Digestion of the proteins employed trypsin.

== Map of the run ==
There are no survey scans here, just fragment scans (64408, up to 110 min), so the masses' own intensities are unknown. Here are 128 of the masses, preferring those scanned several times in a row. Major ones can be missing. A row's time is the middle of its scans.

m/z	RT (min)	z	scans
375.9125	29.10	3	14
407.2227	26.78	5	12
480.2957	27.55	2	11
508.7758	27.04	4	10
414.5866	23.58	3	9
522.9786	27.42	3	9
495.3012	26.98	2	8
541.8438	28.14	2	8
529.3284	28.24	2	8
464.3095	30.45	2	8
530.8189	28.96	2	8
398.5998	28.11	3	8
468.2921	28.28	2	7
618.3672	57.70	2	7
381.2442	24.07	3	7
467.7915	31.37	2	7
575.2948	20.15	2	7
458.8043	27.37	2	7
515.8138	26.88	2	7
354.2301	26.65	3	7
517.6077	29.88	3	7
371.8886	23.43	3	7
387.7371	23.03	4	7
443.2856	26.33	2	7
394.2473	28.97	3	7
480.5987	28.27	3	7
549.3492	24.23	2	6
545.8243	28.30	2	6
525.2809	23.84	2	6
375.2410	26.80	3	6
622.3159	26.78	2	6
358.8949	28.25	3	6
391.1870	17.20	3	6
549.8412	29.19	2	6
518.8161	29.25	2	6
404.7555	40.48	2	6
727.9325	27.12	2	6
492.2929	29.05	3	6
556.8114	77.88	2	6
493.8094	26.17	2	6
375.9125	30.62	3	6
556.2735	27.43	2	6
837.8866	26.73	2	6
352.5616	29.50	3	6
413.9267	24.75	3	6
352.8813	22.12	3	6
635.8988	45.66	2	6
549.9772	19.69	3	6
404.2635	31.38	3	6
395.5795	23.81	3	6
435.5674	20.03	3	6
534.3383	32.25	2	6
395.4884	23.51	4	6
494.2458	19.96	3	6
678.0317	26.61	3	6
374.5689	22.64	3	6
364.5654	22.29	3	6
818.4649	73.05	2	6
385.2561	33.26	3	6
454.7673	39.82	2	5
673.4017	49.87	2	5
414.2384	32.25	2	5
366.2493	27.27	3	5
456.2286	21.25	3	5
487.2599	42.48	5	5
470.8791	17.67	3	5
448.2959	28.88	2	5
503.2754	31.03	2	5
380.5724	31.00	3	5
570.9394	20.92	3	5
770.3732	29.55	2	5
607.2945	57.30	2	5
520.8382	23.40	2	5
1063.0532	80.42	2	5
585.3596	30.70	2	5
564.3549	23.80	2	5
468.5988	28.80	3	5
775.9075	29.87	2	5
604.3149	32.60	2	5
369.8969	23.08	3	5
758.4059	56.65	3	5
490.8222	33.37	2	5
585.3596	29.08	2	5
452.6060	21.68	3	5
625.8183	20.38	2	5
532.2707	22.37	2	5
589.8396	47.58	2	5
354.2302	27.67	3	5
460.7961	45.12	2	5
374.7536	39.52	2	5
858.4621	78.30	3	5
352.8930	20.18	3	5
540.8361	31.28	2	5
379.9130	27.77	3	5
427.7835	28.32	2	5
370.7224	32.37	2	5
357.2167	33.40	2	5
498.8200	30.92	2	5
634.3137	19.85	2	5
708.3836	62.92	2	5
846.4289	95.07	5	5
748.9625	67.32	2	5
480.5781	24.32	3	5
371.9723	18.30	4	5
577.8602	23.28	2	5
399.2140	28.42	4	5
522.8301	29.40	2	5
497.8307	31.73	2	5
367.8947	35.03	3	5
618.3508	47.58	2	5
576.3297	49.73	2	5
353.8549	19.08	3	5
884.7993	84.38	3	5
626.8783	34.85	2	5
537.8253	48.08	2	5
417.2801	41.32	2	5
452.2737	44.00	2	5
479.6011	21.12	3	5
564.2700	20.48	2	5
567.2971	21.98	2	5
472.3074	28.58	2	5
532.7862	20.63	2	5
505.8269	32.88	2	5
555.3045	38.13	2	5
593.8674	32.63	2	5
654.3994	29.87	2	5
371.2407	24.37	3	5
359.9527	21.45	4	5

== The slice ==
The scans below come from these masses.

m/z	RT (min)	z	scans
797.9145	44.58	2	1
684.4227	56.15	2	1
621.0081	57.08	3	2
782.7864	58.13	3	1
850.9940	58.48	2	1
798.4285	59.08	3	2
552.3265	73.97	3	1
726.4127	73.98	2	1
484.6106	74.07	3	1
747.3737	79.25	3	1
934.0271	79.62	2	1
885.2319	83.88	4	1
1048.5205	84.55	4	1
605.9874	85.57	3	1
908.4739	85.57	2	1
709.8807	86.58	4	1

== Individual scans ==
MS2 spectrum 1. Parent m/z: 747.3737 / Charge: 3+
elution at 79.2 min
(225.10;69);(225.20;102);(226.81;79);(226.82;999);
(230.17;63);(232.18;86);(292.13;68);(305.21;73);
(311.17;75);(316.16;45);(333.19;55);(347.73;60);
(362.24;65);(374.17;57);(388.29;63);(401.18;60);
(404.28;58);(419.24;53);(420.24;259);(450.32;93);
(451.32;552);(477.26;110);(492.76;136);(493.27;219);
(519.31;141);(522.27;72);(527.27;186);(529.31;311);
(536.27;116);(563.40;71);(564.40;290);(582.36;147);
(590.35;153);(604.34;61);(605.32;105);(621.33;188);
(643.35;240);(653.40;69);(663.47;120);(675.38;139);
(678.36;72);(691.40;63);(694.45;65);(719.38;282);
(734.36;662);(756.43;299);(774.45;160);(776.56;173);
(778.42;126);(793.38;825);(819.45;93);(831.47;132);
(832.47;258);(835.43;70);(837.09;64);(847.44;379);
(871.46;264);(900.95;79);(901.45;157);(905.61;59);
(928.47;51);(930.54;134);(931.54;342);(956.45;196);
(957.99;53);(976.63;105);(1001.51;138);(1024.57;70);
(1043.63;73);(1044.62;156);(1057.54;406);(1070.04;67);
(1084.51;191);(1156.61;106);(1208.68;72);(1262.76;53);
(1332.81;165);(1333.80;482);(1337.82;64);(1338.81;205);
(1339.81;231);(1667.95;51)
Assignments: b5 at 793.38; y9 at 1057.54; y5 at 529.31; y7 at 756.43; y8 at 871.46; y6 at 643.35; b2 at 493.27; b6 at 956.45; b7 at 1084.51; b3 at 621.33; y10 at 1156.61; internal NPV at 311.17; whole tag at 305.21; b4 at 678.36; b1 at 362.24; internal VWD at 401.18; y3 at 333.19; y3-NH3 at 316.16
Best hit: [TMTpro]-GMQGDYQVWDLNPVTGR, near certain, 99%
Apparently also in the isolation window: [TMTpro]-DVAELVLK[TMTpro] [z=2] - y1 at 451.32; b2 at 519.31; y2 at 564.40; b3 at 590.35; y3 at 663.47; y4 at 776.56; b5 at 832.47; b6 at 931.54; y6 at 976.63; b7 at 1044.62

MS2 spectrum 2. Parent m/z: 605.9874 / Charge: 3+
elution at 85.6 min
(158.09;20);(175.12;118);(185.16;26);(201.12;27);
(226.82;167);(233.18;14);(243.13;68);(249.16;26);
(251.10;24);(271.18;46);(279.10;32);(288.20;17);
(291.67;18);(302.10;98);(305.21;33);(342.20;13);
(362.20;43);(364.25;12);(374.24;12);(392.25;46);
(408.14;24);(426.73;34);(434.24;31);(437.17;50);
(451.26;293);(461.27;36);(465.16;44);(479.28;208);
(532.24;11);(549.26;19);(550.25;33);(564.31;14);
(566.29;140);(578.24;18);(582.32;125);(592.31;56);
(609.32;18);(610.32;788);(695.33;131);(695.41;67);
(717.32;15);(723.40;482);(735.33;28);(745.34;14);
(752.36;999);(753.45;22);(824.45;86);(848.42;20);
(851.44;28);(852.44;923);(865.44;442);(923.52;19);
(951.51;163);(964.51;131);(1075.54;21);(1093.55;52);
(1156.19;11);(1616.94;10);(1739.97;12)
Assignments: y6 at 752.36; b5 at 852.44; b3 at 610.32; b4 at 723.40; y7 at 865.44; y3 at 451.26; b2 at 479.28; b6 at 951.51; y4 at 566.29; y5 at 695.33; y8 at 964.51; a3 at 582.32; y1 at 175.12; internal GED at 302.10; a5 at 824.45; internal LE at 243.13; a4 at 695.41; b3-H2O at 592.31; y9 at 1093.55; b1 at 392.25; y2-NH3 at 271.18; internal GEDY at 465.16; b2-H2O at 461.27; whole tag at 305.21; internal DY at 279.10; y3-NH3 at 434.24; y6-NH3 at 735.33; internal EDY at 408.14; internal DY-CO at 251.10; y9-H2O at 1075.54; y7-NH3 at 848.42; y1-NH3 at 158.09; y4-NH3 at 549.26; a6 at 923.52; y2 at 288.20; internal LEV at 342.20; a1 at 364.25
Best hit: [TMTpro]-SSMLEVLGEDYIR, near certain, 99%

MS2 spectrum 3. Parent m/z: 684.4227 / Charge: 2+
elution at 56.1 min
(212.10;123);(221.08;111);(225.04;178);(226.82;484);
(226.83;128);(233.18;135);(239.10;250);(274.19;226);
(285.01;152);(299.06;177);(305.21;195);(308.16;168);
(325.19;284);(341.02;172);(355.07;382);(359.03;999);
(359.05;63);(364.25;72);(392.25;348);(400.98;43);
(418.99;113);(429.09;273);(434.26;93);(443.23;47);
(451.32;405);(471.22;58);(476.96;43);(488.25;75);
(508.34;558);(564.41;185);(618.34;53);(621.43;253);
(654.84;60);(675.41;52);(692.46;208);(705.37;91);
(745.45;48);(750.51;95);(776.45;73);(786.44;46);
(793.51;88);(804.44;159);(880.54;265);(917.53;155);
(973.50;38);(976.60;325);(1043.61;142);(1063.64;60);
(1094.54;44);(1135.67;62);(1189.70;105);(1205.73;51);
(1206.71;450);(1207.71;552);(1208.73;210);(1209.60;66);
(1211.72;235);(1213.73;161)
Assignments: y1 at 451.32; b1 at 392.25; y6 at 976.60; whole tag at 305.21; y2 at 564.41; b5 at 804.44; b6 at 917.53; y4 at 750.51; b4 at 705.37; a5 at 776.45; a1 at 364.25; b3 at 618.34; precursor-H2O++ at 675.41; b5-H2O at 786.44
Best hit: [TMTpro]-SPESVLK[TMTpro], very likely, 95%

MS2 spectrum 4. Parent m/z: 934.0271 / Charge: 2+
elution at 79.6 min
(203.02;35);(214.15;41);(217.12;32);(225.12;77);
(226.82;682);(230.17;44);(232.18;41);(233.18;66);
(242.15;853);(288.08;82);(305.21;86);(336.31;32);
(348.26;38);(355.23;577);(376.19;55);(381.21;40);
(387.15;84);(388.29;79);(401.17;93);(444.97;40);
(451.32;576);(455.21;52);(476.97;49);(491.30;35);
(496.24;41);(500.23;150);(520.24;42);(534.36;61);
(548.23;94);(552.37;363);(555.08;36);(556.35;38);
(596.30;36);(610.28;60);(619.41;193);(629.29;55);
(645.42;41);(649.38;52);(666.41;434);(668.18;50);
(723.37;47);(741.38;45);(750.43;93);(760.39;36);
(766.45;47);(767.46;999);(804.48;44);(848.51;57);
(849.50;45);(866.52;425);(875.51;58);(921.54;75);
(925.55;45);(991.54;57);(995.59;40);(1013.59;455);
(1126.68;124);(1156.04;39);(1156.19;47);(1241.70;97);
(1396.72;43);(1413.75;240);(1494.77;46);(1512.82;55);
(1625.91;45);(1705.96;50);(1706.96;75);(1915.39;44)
Assignments: y4 at 767.46; b2 at 242.15; b3 at 355.23; y1 at 451.32; y6 at 1013.59; y3 at 666.41; y5 at 866.52; y2 at 552.37; y10 at 1413.75; y7 at 1126.68; y8 at 1241.70; internal GDDL at 401.17; y4-NH3 at 750.43; whole tag at 305.21; internal VGDD at 387.15; internal GDD at 288.08; b2-NH3 at 225.12; y2-H2O at 534.36; y5-H2O at 848.51; internal DLF at 376.19; y11 at 1512.82; y3-NH3 at 649.38; b7-H2O at 723.37; b7 at 741.38; y12 at 1625.91; y5-NH3 at 849.50; y10-NH3 at 1396.72; a2 at 214.15; y6-H2O at 995.59
Best hit: IQLVGDDLFVTNTK[TMTpro], near certain, 99%

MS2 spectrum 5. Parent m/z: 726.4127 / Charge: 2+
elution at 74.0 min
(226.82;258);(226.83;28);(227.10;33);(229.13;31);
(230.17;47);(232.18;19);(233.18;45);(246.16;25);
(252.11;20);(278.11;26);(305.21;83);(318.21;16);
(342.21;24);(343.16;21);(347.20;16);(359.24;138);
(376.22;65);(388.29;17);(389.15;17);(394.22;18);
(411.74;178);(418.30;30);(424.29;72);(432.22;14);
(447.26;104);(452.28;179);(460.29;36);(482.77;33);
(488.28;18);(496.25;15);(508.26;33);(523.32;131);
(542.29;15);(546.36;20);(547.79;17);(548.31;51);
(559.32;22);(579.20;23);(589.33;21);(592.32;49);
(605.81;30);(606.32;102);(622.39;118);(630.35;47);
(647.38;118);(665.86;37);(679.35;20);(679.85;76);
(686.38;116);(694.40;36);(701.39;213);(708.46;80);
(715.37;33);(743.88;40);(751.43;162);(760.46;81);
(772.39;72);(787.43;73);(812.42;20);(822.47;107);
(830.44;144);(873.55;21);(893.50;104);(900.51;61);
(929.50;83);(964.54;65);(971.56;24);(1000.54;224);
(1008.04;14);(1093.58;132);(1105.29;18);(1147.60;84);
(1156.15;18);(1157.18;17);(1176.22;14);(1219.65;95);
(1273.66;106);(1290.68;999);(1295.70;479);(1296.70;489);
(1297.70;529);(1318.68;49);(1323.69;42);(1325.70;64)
Assignments: y10 at 1000.54; y7 at 701.39; b1 at 452.28; b4 at 751.43; y8 at 830.44; y3 at 359.24; b8 at 1093.58; b2 at 523.32; b3 at 622.39; b5 at 822.47; b6 at 893.50; whole tag at 305.21; y9 at 929.50; a1 at 424.29; b7 at 964.54; y6 at 630.35; y2-NH3 at 229.13; y2 at 246.16; y3-NH3 at 342.21; y5 at 559.32; internal EAAA at 343.16; y8-H2O at 812.42; y4 at 488.28; y5-NH3 at 542.29
Best hit: [TMTpro]-FAVEAAAEIAR, near certain, 99%
Apparently also in the isolation window: [TMTpro]-NHDTGVSPVFAGGVEYAITPEIATR [z=4] - y3 at 347.20; y4 at 460.29; y5 at 589.33; y6 at 686.38; b4 at 772.39; y7 at 787.43; y8 at 900.51

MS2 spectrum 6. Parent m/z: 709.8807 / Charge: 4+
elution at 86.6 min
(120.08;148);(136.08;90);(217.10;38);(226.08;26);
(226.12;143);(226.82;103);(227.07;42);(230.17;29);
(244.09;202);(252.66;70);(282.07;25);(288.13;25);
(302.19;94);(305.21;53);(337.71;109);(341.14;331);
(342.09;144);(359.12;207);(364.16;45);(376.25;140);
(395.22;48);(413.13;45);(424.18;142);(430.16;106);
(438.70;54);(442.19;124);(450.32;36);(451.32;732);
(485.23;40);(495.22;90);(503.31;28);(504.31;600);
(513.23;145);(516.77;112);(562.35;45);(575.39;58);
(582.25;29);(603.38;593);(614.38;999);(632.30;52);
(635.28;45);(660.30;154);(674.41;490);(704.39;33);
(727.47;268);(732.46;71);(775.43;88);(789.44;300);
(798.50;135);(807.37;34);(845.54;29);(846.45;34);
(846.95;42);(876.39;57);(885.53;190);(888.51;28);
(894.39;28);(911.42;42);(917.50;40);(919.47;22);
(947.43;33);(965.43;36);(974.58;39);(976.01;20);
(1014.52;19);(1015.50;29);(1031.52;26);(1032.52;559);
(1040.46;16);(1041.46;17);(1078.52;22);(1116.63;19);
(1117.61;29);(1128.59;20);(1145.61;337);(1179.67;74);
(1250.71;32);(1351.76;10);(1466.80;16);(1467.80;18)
Assignments: y2 at 614.38; y1 at 451.32; b2 at 504.31; b3 at 603.38; b7 at 1032.52; b4 at 674.41; b8 at 1145.61; internal PQD at 341.14; b5 at 789.44; y3 at 727.47; internal DQD at 359.12; internal DQ at 244.09; y5 at 885.53; internal PQDTAF at 660.30; immonium F at 120.08; internal PQDTA at 513.23; internal PQ at 226.12; b1 at 376.25; y4 at 798.50; internal PQDT at 442.19; internal ADQD at 430.16; immonium Y at 136.08; y7 at 1179.67; a3 at 575.39; whole tag at 305.21; y12++ M+1 at 846.95; b6 at 917.50; y12++ at 846.45; y8 at 1250.71; b7-NH3 at 1015.50; a8 at 1117.61; b8-NH3 at 1128.59; b7-H2O at 1014.52; y9 at 1351.76
Best hit: [TMTpro]-AQVADQDIPQDTAFFSALYK[TMTpro], near certain, 99%

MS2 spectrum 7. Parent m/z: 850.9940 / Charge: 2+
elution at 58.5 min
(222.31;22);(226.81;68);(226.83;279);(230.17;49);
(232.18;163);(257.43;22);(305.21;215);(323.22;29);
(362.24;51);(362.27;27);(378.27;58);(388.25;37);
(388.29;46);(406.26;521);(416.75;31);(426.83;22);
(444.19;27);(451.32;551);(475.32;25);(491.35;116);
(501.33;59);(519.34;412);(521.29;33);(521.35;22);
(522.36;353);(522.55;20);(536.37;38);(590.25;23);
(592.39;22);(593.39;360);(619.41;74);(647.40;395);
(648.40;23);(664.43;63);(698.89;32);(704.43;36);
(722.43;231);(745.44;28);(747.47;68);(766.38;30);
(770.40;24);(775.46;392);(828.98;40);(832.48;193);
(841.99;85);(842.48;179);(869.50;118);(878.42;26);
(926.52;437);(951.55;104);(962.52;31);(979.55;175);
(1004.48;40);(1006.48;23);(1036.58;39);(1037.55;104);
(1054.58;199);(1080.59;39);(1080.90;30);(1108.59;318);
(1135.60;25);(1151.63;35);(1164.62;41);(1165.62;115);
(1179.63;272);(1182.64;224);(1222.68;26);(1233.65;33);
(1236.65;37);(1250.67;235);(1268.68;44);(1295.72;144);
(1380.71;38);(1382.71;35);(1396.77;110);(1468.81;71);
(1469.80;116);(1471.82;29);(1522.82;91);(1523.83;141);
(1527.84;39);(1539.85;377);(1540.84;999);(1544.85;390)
Assignments: y1 at 451.32; b1 at 406.26; y6 at 926.52; b2 at 519.34; b3 at 647.40; b4 at 775.46; y3 at 593.39; y2 at 522.36; b7 at 1108.59; b8 at 1179.63; b9 at 1250.67; y4 at 722.43; y8 at 1182.64; whole tag at 305.21; y7 at 1054.58; b5 at 832.48; precursor-NH3++ at 842.48; b6 at 979.55; y9 at 1295.72; y5 at 869.50; a2 at 491.35; y8-NH3 at 1165.62; y7-NH3 at 1037.55; a6 at 951.55; precursor-H2O++ at 841.99; a3 at 619.41; a4 at 747.47; b2-H2O at 501.33; a1 at 378.27; y8-H2O at 1164.62; a7 at 1080.59; y7-H2O at 1036.58; y4-H2O at 704.43; a8 at 1151.63; b9-NH3 at 1233.65; b6-NH3 at 962.52; a9 at 1222.68
Best hit: [TMTpro]-TIQQGFEAAK[TMTpro], near certain, 99%

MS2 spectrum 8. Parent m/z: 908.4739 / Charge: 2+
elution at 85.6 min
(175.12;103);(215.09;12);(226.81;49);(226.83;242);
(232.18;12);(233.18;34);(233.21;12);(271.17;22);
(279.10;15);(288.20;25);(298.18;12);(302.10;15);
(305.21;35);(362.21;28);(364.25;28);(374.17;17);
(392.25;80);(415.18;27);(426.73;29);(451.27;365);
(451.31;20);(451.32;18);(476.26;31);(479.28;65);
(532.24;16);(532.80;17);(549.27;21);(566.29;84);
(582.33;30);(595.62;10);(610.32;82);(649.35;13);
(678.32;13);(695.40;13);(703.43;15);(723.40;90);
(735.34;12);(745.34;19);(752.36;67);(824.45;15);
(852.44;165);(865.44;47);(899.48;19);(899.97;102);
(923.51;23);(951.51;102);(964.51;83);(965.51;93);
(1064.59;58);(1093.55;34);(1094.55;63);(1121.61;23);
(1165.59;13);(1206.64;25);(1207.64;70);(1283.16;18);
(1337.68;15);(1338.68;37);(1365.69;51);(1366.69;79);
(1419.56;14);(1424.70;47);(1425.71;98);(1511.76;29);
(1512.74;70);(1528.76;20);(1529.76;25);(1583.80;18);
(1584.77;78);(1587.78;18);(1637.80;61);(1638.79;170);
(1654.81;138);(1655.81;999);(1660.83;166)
The same neutral mass as scan 2, in a different charge state and at about the same time. Recurring here: scan 2's y1, y2, y3, y4, y6, y7, y8 and y9.
Assignments: y3 at 451.27; b5 at 852.44; y1 at 175.12; b6 at 951.51; y8 M+1 at 965.51; b4 at 723.40; y4 at 566.29; y8 at 964.51; b3 at 610.32; b1 at 392.25; b10 M+1 at 1366.69; y6 at 752.36; b2 at 479.28; b7 at 1064.59; b10 at 1365.69; y7 at 865.44; y12 at 1424.70; whole tag at 305.21; y9 at 1093.55; a3 at 582.33; a1 at 364.25; internal LGED at 415.18; y10 at 1206.64; y2 at 288.20; a6 at 923.51; b8 at 1121.61; y2-NH3 at 271.17; y4-NH3 at 549.27; precursor-H2O++ at 899.48; internal MLE at 374.17; internal GED at 302.10; a5 at 824.45; y11 at 1337.68; a4 at 695.40; y6-NH3 at 735.34
Best hit: [TMTpro]-SSMLEVLGEDYIR, near certain, 99%

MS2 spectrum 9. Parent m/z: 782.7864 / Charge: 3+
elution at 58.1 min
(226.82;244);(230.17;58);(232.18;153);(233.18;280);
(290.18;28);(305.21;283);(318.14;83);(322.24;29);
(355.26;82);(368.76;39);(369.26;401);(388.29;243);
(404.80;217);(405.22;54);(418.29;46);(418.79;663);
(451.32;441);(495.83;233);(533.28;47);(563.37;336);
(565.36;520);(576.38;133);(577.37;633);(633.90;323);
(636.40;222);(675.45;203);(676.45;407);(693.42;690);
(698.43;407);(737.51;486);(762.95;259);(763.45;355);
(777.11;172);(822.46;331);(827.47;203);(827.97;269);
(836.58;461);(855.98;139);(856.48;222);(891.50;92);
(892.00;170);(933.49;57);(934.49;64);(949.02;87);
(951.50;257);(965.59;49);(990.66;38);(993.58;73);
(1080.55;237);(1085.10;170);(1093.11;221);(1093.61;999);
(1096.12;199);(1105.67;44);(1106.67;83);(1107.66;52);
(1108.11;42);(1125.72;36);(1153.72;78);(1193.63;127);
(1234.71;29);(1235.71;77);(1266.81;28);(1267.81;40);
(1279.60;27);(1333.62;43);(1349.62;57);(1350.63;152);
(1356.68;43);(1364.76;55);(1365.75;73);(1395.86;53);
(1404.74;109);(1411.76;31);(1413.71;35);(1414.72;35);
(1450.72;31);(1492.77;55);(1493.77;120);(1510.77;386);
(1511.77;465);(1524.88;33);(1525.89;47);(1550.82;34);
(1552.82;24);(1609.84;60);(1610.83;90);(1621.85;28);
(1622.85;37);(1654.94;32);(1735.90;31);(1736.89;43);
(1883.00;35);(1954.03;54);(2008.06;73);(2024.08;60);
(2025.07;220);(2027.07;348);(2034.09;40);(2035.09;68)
Assignments: y4 at 693.42; b2++ at 418.79; b5++ at 577.37; y2 at 565.36; b1 at 737.51; y11 M+1 at 1511.77; b2 at 836.58; y1 at 451.32; b7++ at 698.43; b1++ at 369.26; y11 at 1510.77; b8++ M+1 at 763.45; y5 at 822.46; b6++ at 633.90; whole tag at 305.21; b9++ M+1 at 827.97; b8++ at 762.95; y6 at 951.50; y7 at 1080.55; b4++ at 495.83; y3 at 636.40; b10++ M+1 at 856.48; b9++ at 827.47; precursor-NH3+++ at 777.11; b11++ M+1 at 892.00; b10++ at 855.98; y8 at 1193.63; b11++ at 891.50; y12 M+1 at 1610.83; internal PGY at 318.14; b5 at 1153.72; y6-H2O M+1 at 934.49; y12 at 1609.84; y6-H2O at 933.49; y11-H2O at 1492.77; b7 at 1395.86; b8 M+1 at 1525.89; y9 at 1356.68; b6 M+1 at 1267.81; b4 at 990.66; a5 at 1125.72; y10 M+1 at 1414.72; y10 at 1413.71; b8 at 1524.88; b6 at 1266.81
Best hit: [TMTpro]-K[TMTpro]VPGYLEEEGANK[TMTpro], near certain, 99%

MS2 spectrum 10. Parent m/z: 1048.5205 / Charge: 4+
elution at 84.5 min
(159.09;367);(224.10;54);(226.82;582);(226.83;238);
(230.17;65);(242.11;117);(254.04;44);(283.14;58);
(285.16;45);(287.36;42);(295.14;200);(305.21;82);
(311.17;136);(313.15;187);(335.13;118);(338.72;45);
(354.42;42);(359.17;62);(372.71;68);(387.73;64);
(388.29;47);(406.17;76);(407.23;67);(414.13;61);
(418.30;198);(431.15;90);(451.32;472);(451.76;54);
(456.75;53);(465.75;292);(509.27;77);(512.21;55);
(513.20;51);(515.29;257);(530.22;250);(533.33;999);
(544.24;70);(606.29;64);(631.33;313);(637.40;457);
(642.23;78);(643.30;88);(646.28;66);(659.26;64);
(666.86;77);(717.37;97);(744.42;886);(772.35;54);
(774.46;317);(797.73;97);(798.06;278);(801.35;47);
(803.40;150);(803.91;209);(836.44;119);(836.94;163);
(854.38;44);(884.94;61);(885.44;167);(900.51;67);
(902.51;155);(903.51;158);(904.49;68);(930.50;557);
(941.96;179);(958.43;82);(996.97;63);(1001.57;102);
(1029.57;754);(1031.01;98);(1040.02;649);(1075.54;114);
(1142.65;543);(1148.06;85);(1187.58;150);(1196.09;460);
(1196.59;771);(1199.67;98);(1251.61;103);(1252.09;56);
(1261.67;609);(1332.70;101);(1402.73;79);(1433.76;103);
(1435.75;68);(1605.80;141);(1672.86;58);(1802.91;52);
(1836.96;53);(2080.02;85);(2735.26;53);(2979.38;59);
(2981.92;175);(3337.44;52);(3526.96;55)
Assignments: b2 at 533.33; b4 at 744.42; y19++ M+1 at 1196.59; b6 at 1029.57; y15++ at 1040.02; y7 at 1261.67; b5 at 930.50; b7 at 1142.65; y1 at 451.32; y19++ at 1196.09; y2 at 637.40; immonium W at 159.09; y3 at 774.46; y7++ at 631.33; y11++ M+1 at 803.91; b1 at 418.30; internal PGSA at 313.15; y13++ at 941.96; y4 at 903.51; a5 at 902.51; y11++ at 803.40; y19-NH3++ at 1187.58; y11 at 1605.80; internal PVN at 311.17; internal NYG at 335.13; internal PGS at 242.11; y16++ at 1075.54; y20-H2O++ at 1251.61; y9 at 1433.76; a6 at 1001.57; y8 at 1332.70; b8 at 1199.67; y15-H2O++ at 1031.01; y19+++ at 797.73; whole tag at 305.21; internal PGSAPV at 509.27; y8++ at 666.86; internal PVNYGD at 646.28; y3++ at 387.73; internal PNF at 359.17; y12++ at 884.94; internal APN at 283.14; y20-NH3++ at 1252.09; internal PGS-H2O at 224.10
Best hit: [TMTpro]-LDPNWVIGSDGNVEPGSAPVNYGDTAPNFEHWK[TMTpro], near certain, 99%

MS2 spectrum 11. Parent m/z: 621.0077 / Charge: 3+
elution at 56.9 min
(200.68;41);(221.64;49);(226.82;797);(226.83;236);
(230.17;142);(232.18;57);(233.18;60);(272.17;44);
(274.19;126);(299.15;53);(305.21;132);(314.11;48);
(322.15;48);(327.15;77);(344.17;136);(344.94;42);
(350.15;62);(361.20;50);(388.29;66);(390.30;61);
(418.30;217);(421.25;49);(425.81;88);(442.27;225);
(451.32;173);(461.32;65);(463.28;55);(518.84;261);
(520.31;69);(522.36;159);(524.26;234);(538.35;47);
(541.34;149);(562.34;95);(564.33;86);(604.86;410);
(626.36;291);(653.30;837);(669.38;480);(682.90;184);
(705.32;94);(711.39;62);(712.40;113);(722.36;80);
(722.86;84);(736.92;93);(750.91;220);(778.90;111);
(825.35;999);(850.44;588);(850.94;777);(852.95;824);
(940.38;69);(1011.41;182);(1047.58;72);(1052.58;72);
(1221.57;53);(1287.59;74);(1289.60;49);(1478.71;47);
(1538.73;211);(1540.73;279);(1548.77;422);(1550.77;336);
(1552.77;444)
Assignments: y6 at 825.35; y4 at 653.30; b7++ at 669.38; b6++ at 604.86; b4++ at 518.84; y3 at 524.26; b8++ at 750.91; b1 at 418.30; y8 at 1011.41; y2-NH3 at 344.17; whole tag at 305.21; b2++ at 425.81; y9++ M+1 at 722.86; y9++ at 722.36; y7 at 940.38; b3++ at 461.32; a1 at 390.30; y2 at 361.20
Best hit: [TMTpro]-IK[TMTpro]ADGDEYWR, near certain, 99%

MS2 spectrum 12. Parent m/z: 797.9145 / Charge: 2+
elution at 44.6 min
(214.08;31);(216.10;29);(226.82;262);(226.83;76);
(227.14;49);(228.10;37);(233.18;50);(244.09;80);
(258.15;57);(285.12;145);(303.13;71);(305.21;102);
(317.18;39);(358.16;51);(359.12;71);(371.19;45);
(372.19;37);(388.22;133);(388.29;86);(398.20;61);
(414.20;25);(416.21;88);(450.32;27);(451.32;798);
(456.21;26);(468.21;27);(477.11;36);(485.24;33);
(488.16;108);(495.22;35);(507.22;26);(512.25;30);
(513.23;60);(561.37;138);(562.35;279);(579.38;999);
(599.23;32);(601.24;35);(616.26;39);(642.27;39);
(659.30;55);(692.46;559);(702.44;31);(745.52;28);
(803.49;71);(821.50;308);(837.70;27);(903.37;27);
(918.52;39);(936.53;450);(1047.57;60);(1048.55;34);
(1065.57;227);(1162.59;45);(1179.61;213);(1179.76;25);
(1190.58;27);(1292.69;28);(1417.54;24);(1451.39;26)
Assignments: y2 at 579.38; y1 at 451.32; y3 at 692.46; y5 at 936.53; y4 at 821.50; y2-NH3 at 562.35; y6 at 1065.57; y7 at 1179.61; b4-H2O at 285.12; y2-H2O at 561.37; a5 at 388.22; internal NEDE at 488.16; whole tag at 305.21; b5 at 416.21; internal NE at 244.09; b4 at 303.13; y4-H2O at 803.49; internal NED at 359.12; b5-H2O at 398.20; b6-NH3 at 513.23; y6-H2O at 1047.57; internal SGL at 258.15; b7 at 659.30; internal DEI at 358.16; y7-NH3 at 1162.59; internal EIQ at 371.19; b7-NH3 at 642.27; y5-H2O at 918.52; b3-H2O at 228.10; internal SGLN at 372.19; y6-NH3 at 1048.55; b6-H2O at 512.25; internal NE-CO at 216.10; y8 at 1292.69; b9 at 903.37; internal GLNE at 414.20
Best hit: ASSGLNEDEIQK[TMTpro], near certain, 99%

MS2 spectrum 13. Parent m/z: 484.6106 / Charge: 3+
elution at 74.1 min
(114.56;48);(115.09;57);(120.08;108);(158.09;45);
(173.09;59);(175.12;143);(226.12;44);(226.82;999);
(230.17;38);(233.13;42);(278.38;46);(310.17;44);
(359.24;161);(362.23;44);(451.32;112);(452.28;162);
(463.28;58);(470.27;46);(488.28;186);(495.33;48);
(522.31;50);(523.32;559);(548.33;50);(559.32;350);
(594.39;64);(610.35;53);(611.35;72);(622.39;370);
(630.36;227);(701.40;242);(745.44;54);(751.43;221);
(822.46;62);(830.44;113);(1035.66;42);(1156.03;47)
Same neutral mass as scan 5, at another charge and at about the same time. Recurring here: that scan's b4, b5, y3, y4, y5, y6, y7 and y8.
Assignments: b2 at 523.32; b3 at 622.39; y5 at 559.32; y7 at 701.40; y6 at 630.36; b4 at 751.43; y4 at 488.28; b1 at 452.28; y3 at 359.24; y1 at 175.12; y8 at 830.44; immonium F at 120.08; a3 at 594.39; b5 at 822.46; a2 at 495.33; y4-H2O at 470.27; y1-NH3 at 158.09
Best hit: [TMTpro]-FAVEAAAEIAR, near certain, 99%

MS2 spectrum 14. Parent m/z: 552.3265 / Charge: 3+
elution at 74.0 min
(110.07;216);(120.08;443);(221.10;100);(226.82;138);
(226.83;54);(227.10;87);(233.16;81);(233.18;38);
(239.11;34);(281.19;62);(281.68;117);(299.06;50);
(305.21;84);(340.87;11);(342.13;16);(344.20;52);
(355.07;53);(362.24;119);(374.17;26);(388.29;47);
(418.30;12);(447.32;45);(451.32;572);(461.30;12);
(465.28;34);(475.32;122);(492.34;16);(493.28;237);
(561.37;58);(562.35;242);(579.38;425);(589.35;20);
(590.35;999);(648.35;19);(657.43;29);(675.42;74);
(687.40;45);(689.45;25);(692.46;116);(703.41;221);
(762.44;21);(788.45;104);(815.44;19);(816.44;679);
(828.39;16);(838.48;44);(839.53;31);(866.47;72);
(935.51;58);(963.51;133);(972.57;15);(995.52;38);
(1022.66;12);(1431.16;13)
Assignments: b3 at 590.35; b5 at 816.44; y1 at 451.32; immonium F at 120.08; y2 at 579.38; a3 at 562.35; b6 at 963.51; b2 at 475.32; b1 at 362.24; y2-NH3++ at 281.68; y3 at 692.46; a5 at 788.45; internal PE at 227.10; whole tag at 305.21; a6 at 935.51; y2-H2O at 561.37; a2 at 447.32; b4 at 687.40; y4 at 839.53; internal PEF at 374.17; internal DPE at 342.13
Best hit: [TMTpro]-GLDPEFLQK[TMTpro], near certain, 99%

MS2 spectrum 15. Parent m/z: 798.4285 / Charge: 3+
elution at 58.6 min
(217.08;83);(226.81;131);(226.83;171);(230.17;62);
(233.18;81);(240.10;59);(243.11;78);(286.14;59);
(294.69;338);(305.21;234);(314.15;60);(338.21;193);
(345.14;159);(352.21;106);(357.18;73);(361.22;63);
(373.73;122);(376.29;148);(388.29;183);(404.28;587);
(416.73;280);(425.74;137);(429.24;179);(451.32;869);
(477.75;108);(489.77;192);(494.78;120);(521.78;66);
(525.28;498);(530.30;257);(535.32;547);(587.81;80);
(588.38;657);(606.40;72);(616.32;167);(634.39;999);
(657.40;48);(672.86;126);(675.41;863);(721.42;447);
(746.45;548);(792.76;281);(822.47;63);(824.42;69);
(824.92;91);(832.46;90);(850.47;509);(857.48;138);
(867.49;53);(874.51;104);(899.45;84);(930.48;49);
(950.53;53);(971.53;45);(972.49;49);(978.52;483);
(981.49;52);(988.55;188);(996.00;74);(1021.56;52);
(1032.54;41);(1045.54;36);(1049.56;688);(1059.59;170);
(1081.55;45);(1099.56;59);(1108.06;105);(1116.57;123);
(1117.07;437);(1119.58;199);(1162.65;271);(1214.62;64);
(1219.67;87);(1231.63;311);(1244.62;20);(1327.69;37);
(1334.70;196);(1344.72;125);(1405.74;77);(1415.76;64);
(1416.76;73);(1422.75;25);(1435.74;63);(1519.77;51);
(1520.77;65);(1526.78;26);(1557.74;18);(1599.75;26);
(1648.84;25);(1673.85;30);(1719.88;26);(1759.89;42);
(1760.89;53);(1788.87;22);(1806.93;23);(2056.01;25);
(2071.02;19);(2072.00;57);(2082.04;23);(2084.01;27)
Assignments: b3 at 634.39; y1 at 451.32; y3 at 675.41; b7 at 1049.56; y2 at 588.38; b1 at 404.28; y4 at 746.45; b2 at 535.32; b5 at 850.47; b6 at 978.52; b4 at 721.42; y2++ at 294.69; y9 at 1231.63; precursor-NH3+++ at 792.76; b8 at 1162.65; y7++ at 530.30; whole tag at 305.21; b10 at 1334.70; y3++ at 338.21; y6 at 988.55; y5-NH3++ at 429.24; y7 at 1059.59; y9++ at 616.32; internal SEQ at 345.14; a1 at 376.29; y5-NH3 at 857.48; y10++ at 672.86; y10 at 1344.72; y4++ at 373.73; y6++ at 494.78; y5 at 874.51; b5-H2O at 832.46; b9 at 1219.67; internal SE at 217.08; y8++ at 587.81; internal NQ at 243.11; y11 M+1 at 1416.76; internal ALGD at 357.18; a3 at 606.40; y7-NH3++ at 521.78; b12 M+1 at 1520.77; y9-NH3 at 1214.62; y11 at 1415.76; a5 at 822.47; internal ANQ at 314.15; internal LGD at 286.14; y14 M+1 at 1760.89; a6 at 950.53; a7 at 1021.56; b12 at 1519.77; y3-H2O at 657.40; y6-NH3 at 971.53; y14 at 1759.89; b7-NH3 at 1032.54; y10-NH3 at 1327.69; y12-NH3 at 1526.78; b15-NH3 at 1788.87
Best hit: [TMTpro]-VMVSEQALGDANQASHK[TMTpro], near certain, 99%

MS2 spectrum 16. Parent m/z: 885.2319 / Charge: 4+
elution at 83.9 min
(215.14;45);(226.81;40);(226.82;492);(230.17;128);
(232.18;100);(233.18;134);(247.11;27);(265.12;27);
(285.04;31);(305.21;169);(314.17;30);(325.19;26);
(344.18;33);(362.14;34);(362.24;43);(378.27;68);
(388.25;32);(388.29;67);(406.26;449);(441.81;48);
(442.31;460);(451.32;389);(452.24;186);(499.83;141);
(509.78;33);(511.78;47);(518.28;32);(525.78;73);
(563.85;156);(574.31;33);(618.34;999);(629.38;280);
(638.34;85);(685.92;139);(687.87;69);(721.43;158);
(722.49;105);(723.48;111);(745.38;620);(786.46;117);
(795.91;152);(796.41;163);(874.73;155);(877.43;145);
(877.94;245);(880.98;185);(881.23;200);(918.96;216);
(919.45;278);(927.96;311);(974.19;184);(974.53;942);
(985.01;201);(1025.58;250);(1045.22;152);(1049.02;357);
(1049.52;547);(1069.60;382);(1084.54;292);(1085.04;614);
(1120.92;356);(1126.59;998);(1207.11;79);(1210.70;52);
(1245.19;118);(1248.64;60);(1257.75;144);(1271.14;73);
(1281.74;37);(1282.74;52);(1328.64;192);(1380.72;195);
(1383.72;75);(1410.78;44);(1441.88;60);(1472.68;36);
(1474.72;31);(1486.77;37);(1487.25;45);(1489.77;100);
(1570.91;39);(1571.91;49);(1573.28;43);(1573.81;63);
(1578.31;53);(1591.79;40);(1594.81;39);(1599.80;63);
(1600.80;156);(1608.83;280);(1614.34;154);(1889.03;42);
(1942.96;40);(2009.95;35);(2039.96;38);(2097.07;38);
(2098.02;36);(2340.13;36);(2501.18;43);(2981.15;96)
Assignments: b3 at 618.34; b11++ at 745.38; b17++ M+1 at 1085.04; b16++ M+1 at 1049.52; y2++ at 442.31; b1 at 406.26; y1 at 451.32; b16++ at 1049.02; b14++ at 927.96; b17++ at 1084.54; y5++ at 629.38; b14-NH3++ at 919.45; b13++ M+1 at 877.94; b14-H2O++ at 918.96; precursor-NH3++++ M+1 at 881.23; b5++ at 452.24; precursor-NH3++++ at 880.98; y20+++ at 974.19; whole tag at 305.21; b12++ M+1 at 796.41; y7++ at 721.43; y4++ at 563.85; b12++ at 795.91; b13++ at 877.43; y5 at 1257.75; y3++ at 499.83; y6++ at 685.92; b11 at 1489.77; b9++ at 638.34; b6++ at 525.78; b10++ at 687.87; a1 at 378.27; y7 at 1441.88; y8 M+1 at 1571.91; internal TI at 215.14; y8 at 1570.91; b16 at 2097.07; internal TIE at 344.18; b7++ at 574.31; internal IEA at 314.17; internal TY at 265.12; internal TY-H2O at 247.11; internal PGAV at 325.19
Best hit: [TMTpro]-TPDERFPGAVDTYTIEALMQDK[TMTpro]K[TMTpro], near certain, 99%

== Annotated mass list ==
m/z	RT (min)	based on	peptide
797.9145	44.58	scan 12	ASSGLNEDEIQK[TMTpro]
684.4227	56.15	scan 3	[TMTpro]-SPESVLK[TMTpro]
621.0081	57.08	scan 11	[TMTpro]-IK[TMTpro]ADGDEYWR
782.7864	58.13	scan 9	[TMTpro]-K[TMTpro]VPGYLEEEGANK[TMTpro]
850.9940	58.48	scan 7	[TMTpro]-TIQQGFEAAK[TMTpro]
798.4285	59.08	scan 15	[TMTpro]-VMVSEQALGDANQASHK[TMTpro]
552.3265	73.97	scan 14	[TMTpro]-GLDPEFLQK[TMTpro]
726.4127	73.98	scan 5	[TMTpro]-FAVEAAAEIAR
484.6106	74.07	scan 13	[TMTpro]-FAVEAAAEIAR
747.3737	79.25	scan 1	[TMTpro]-GMQGDYQVWDLNPVTGR
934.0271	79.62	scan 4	IQLVGDDLFVTNTK[TMTpro]
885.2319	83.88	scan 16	[TMTpro]-TPDERFPGAVDTYTIEALMQDK[TMTpro]K[TMTpro]
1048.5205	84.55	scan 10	[TMTpro]-LDPNWVIGSDGNVEPGSAPVNYGDTAPNFEHWK[TMTpro]
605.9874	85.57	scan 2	[TMTpro]-SSMLEVLGEDYIR
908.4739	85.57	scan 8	[TMTpro]-SSMLEVLGEDYIR
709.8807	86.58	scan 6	[TMTpro]-AQVADQDIPQDTAFFSALYK[TMTpro]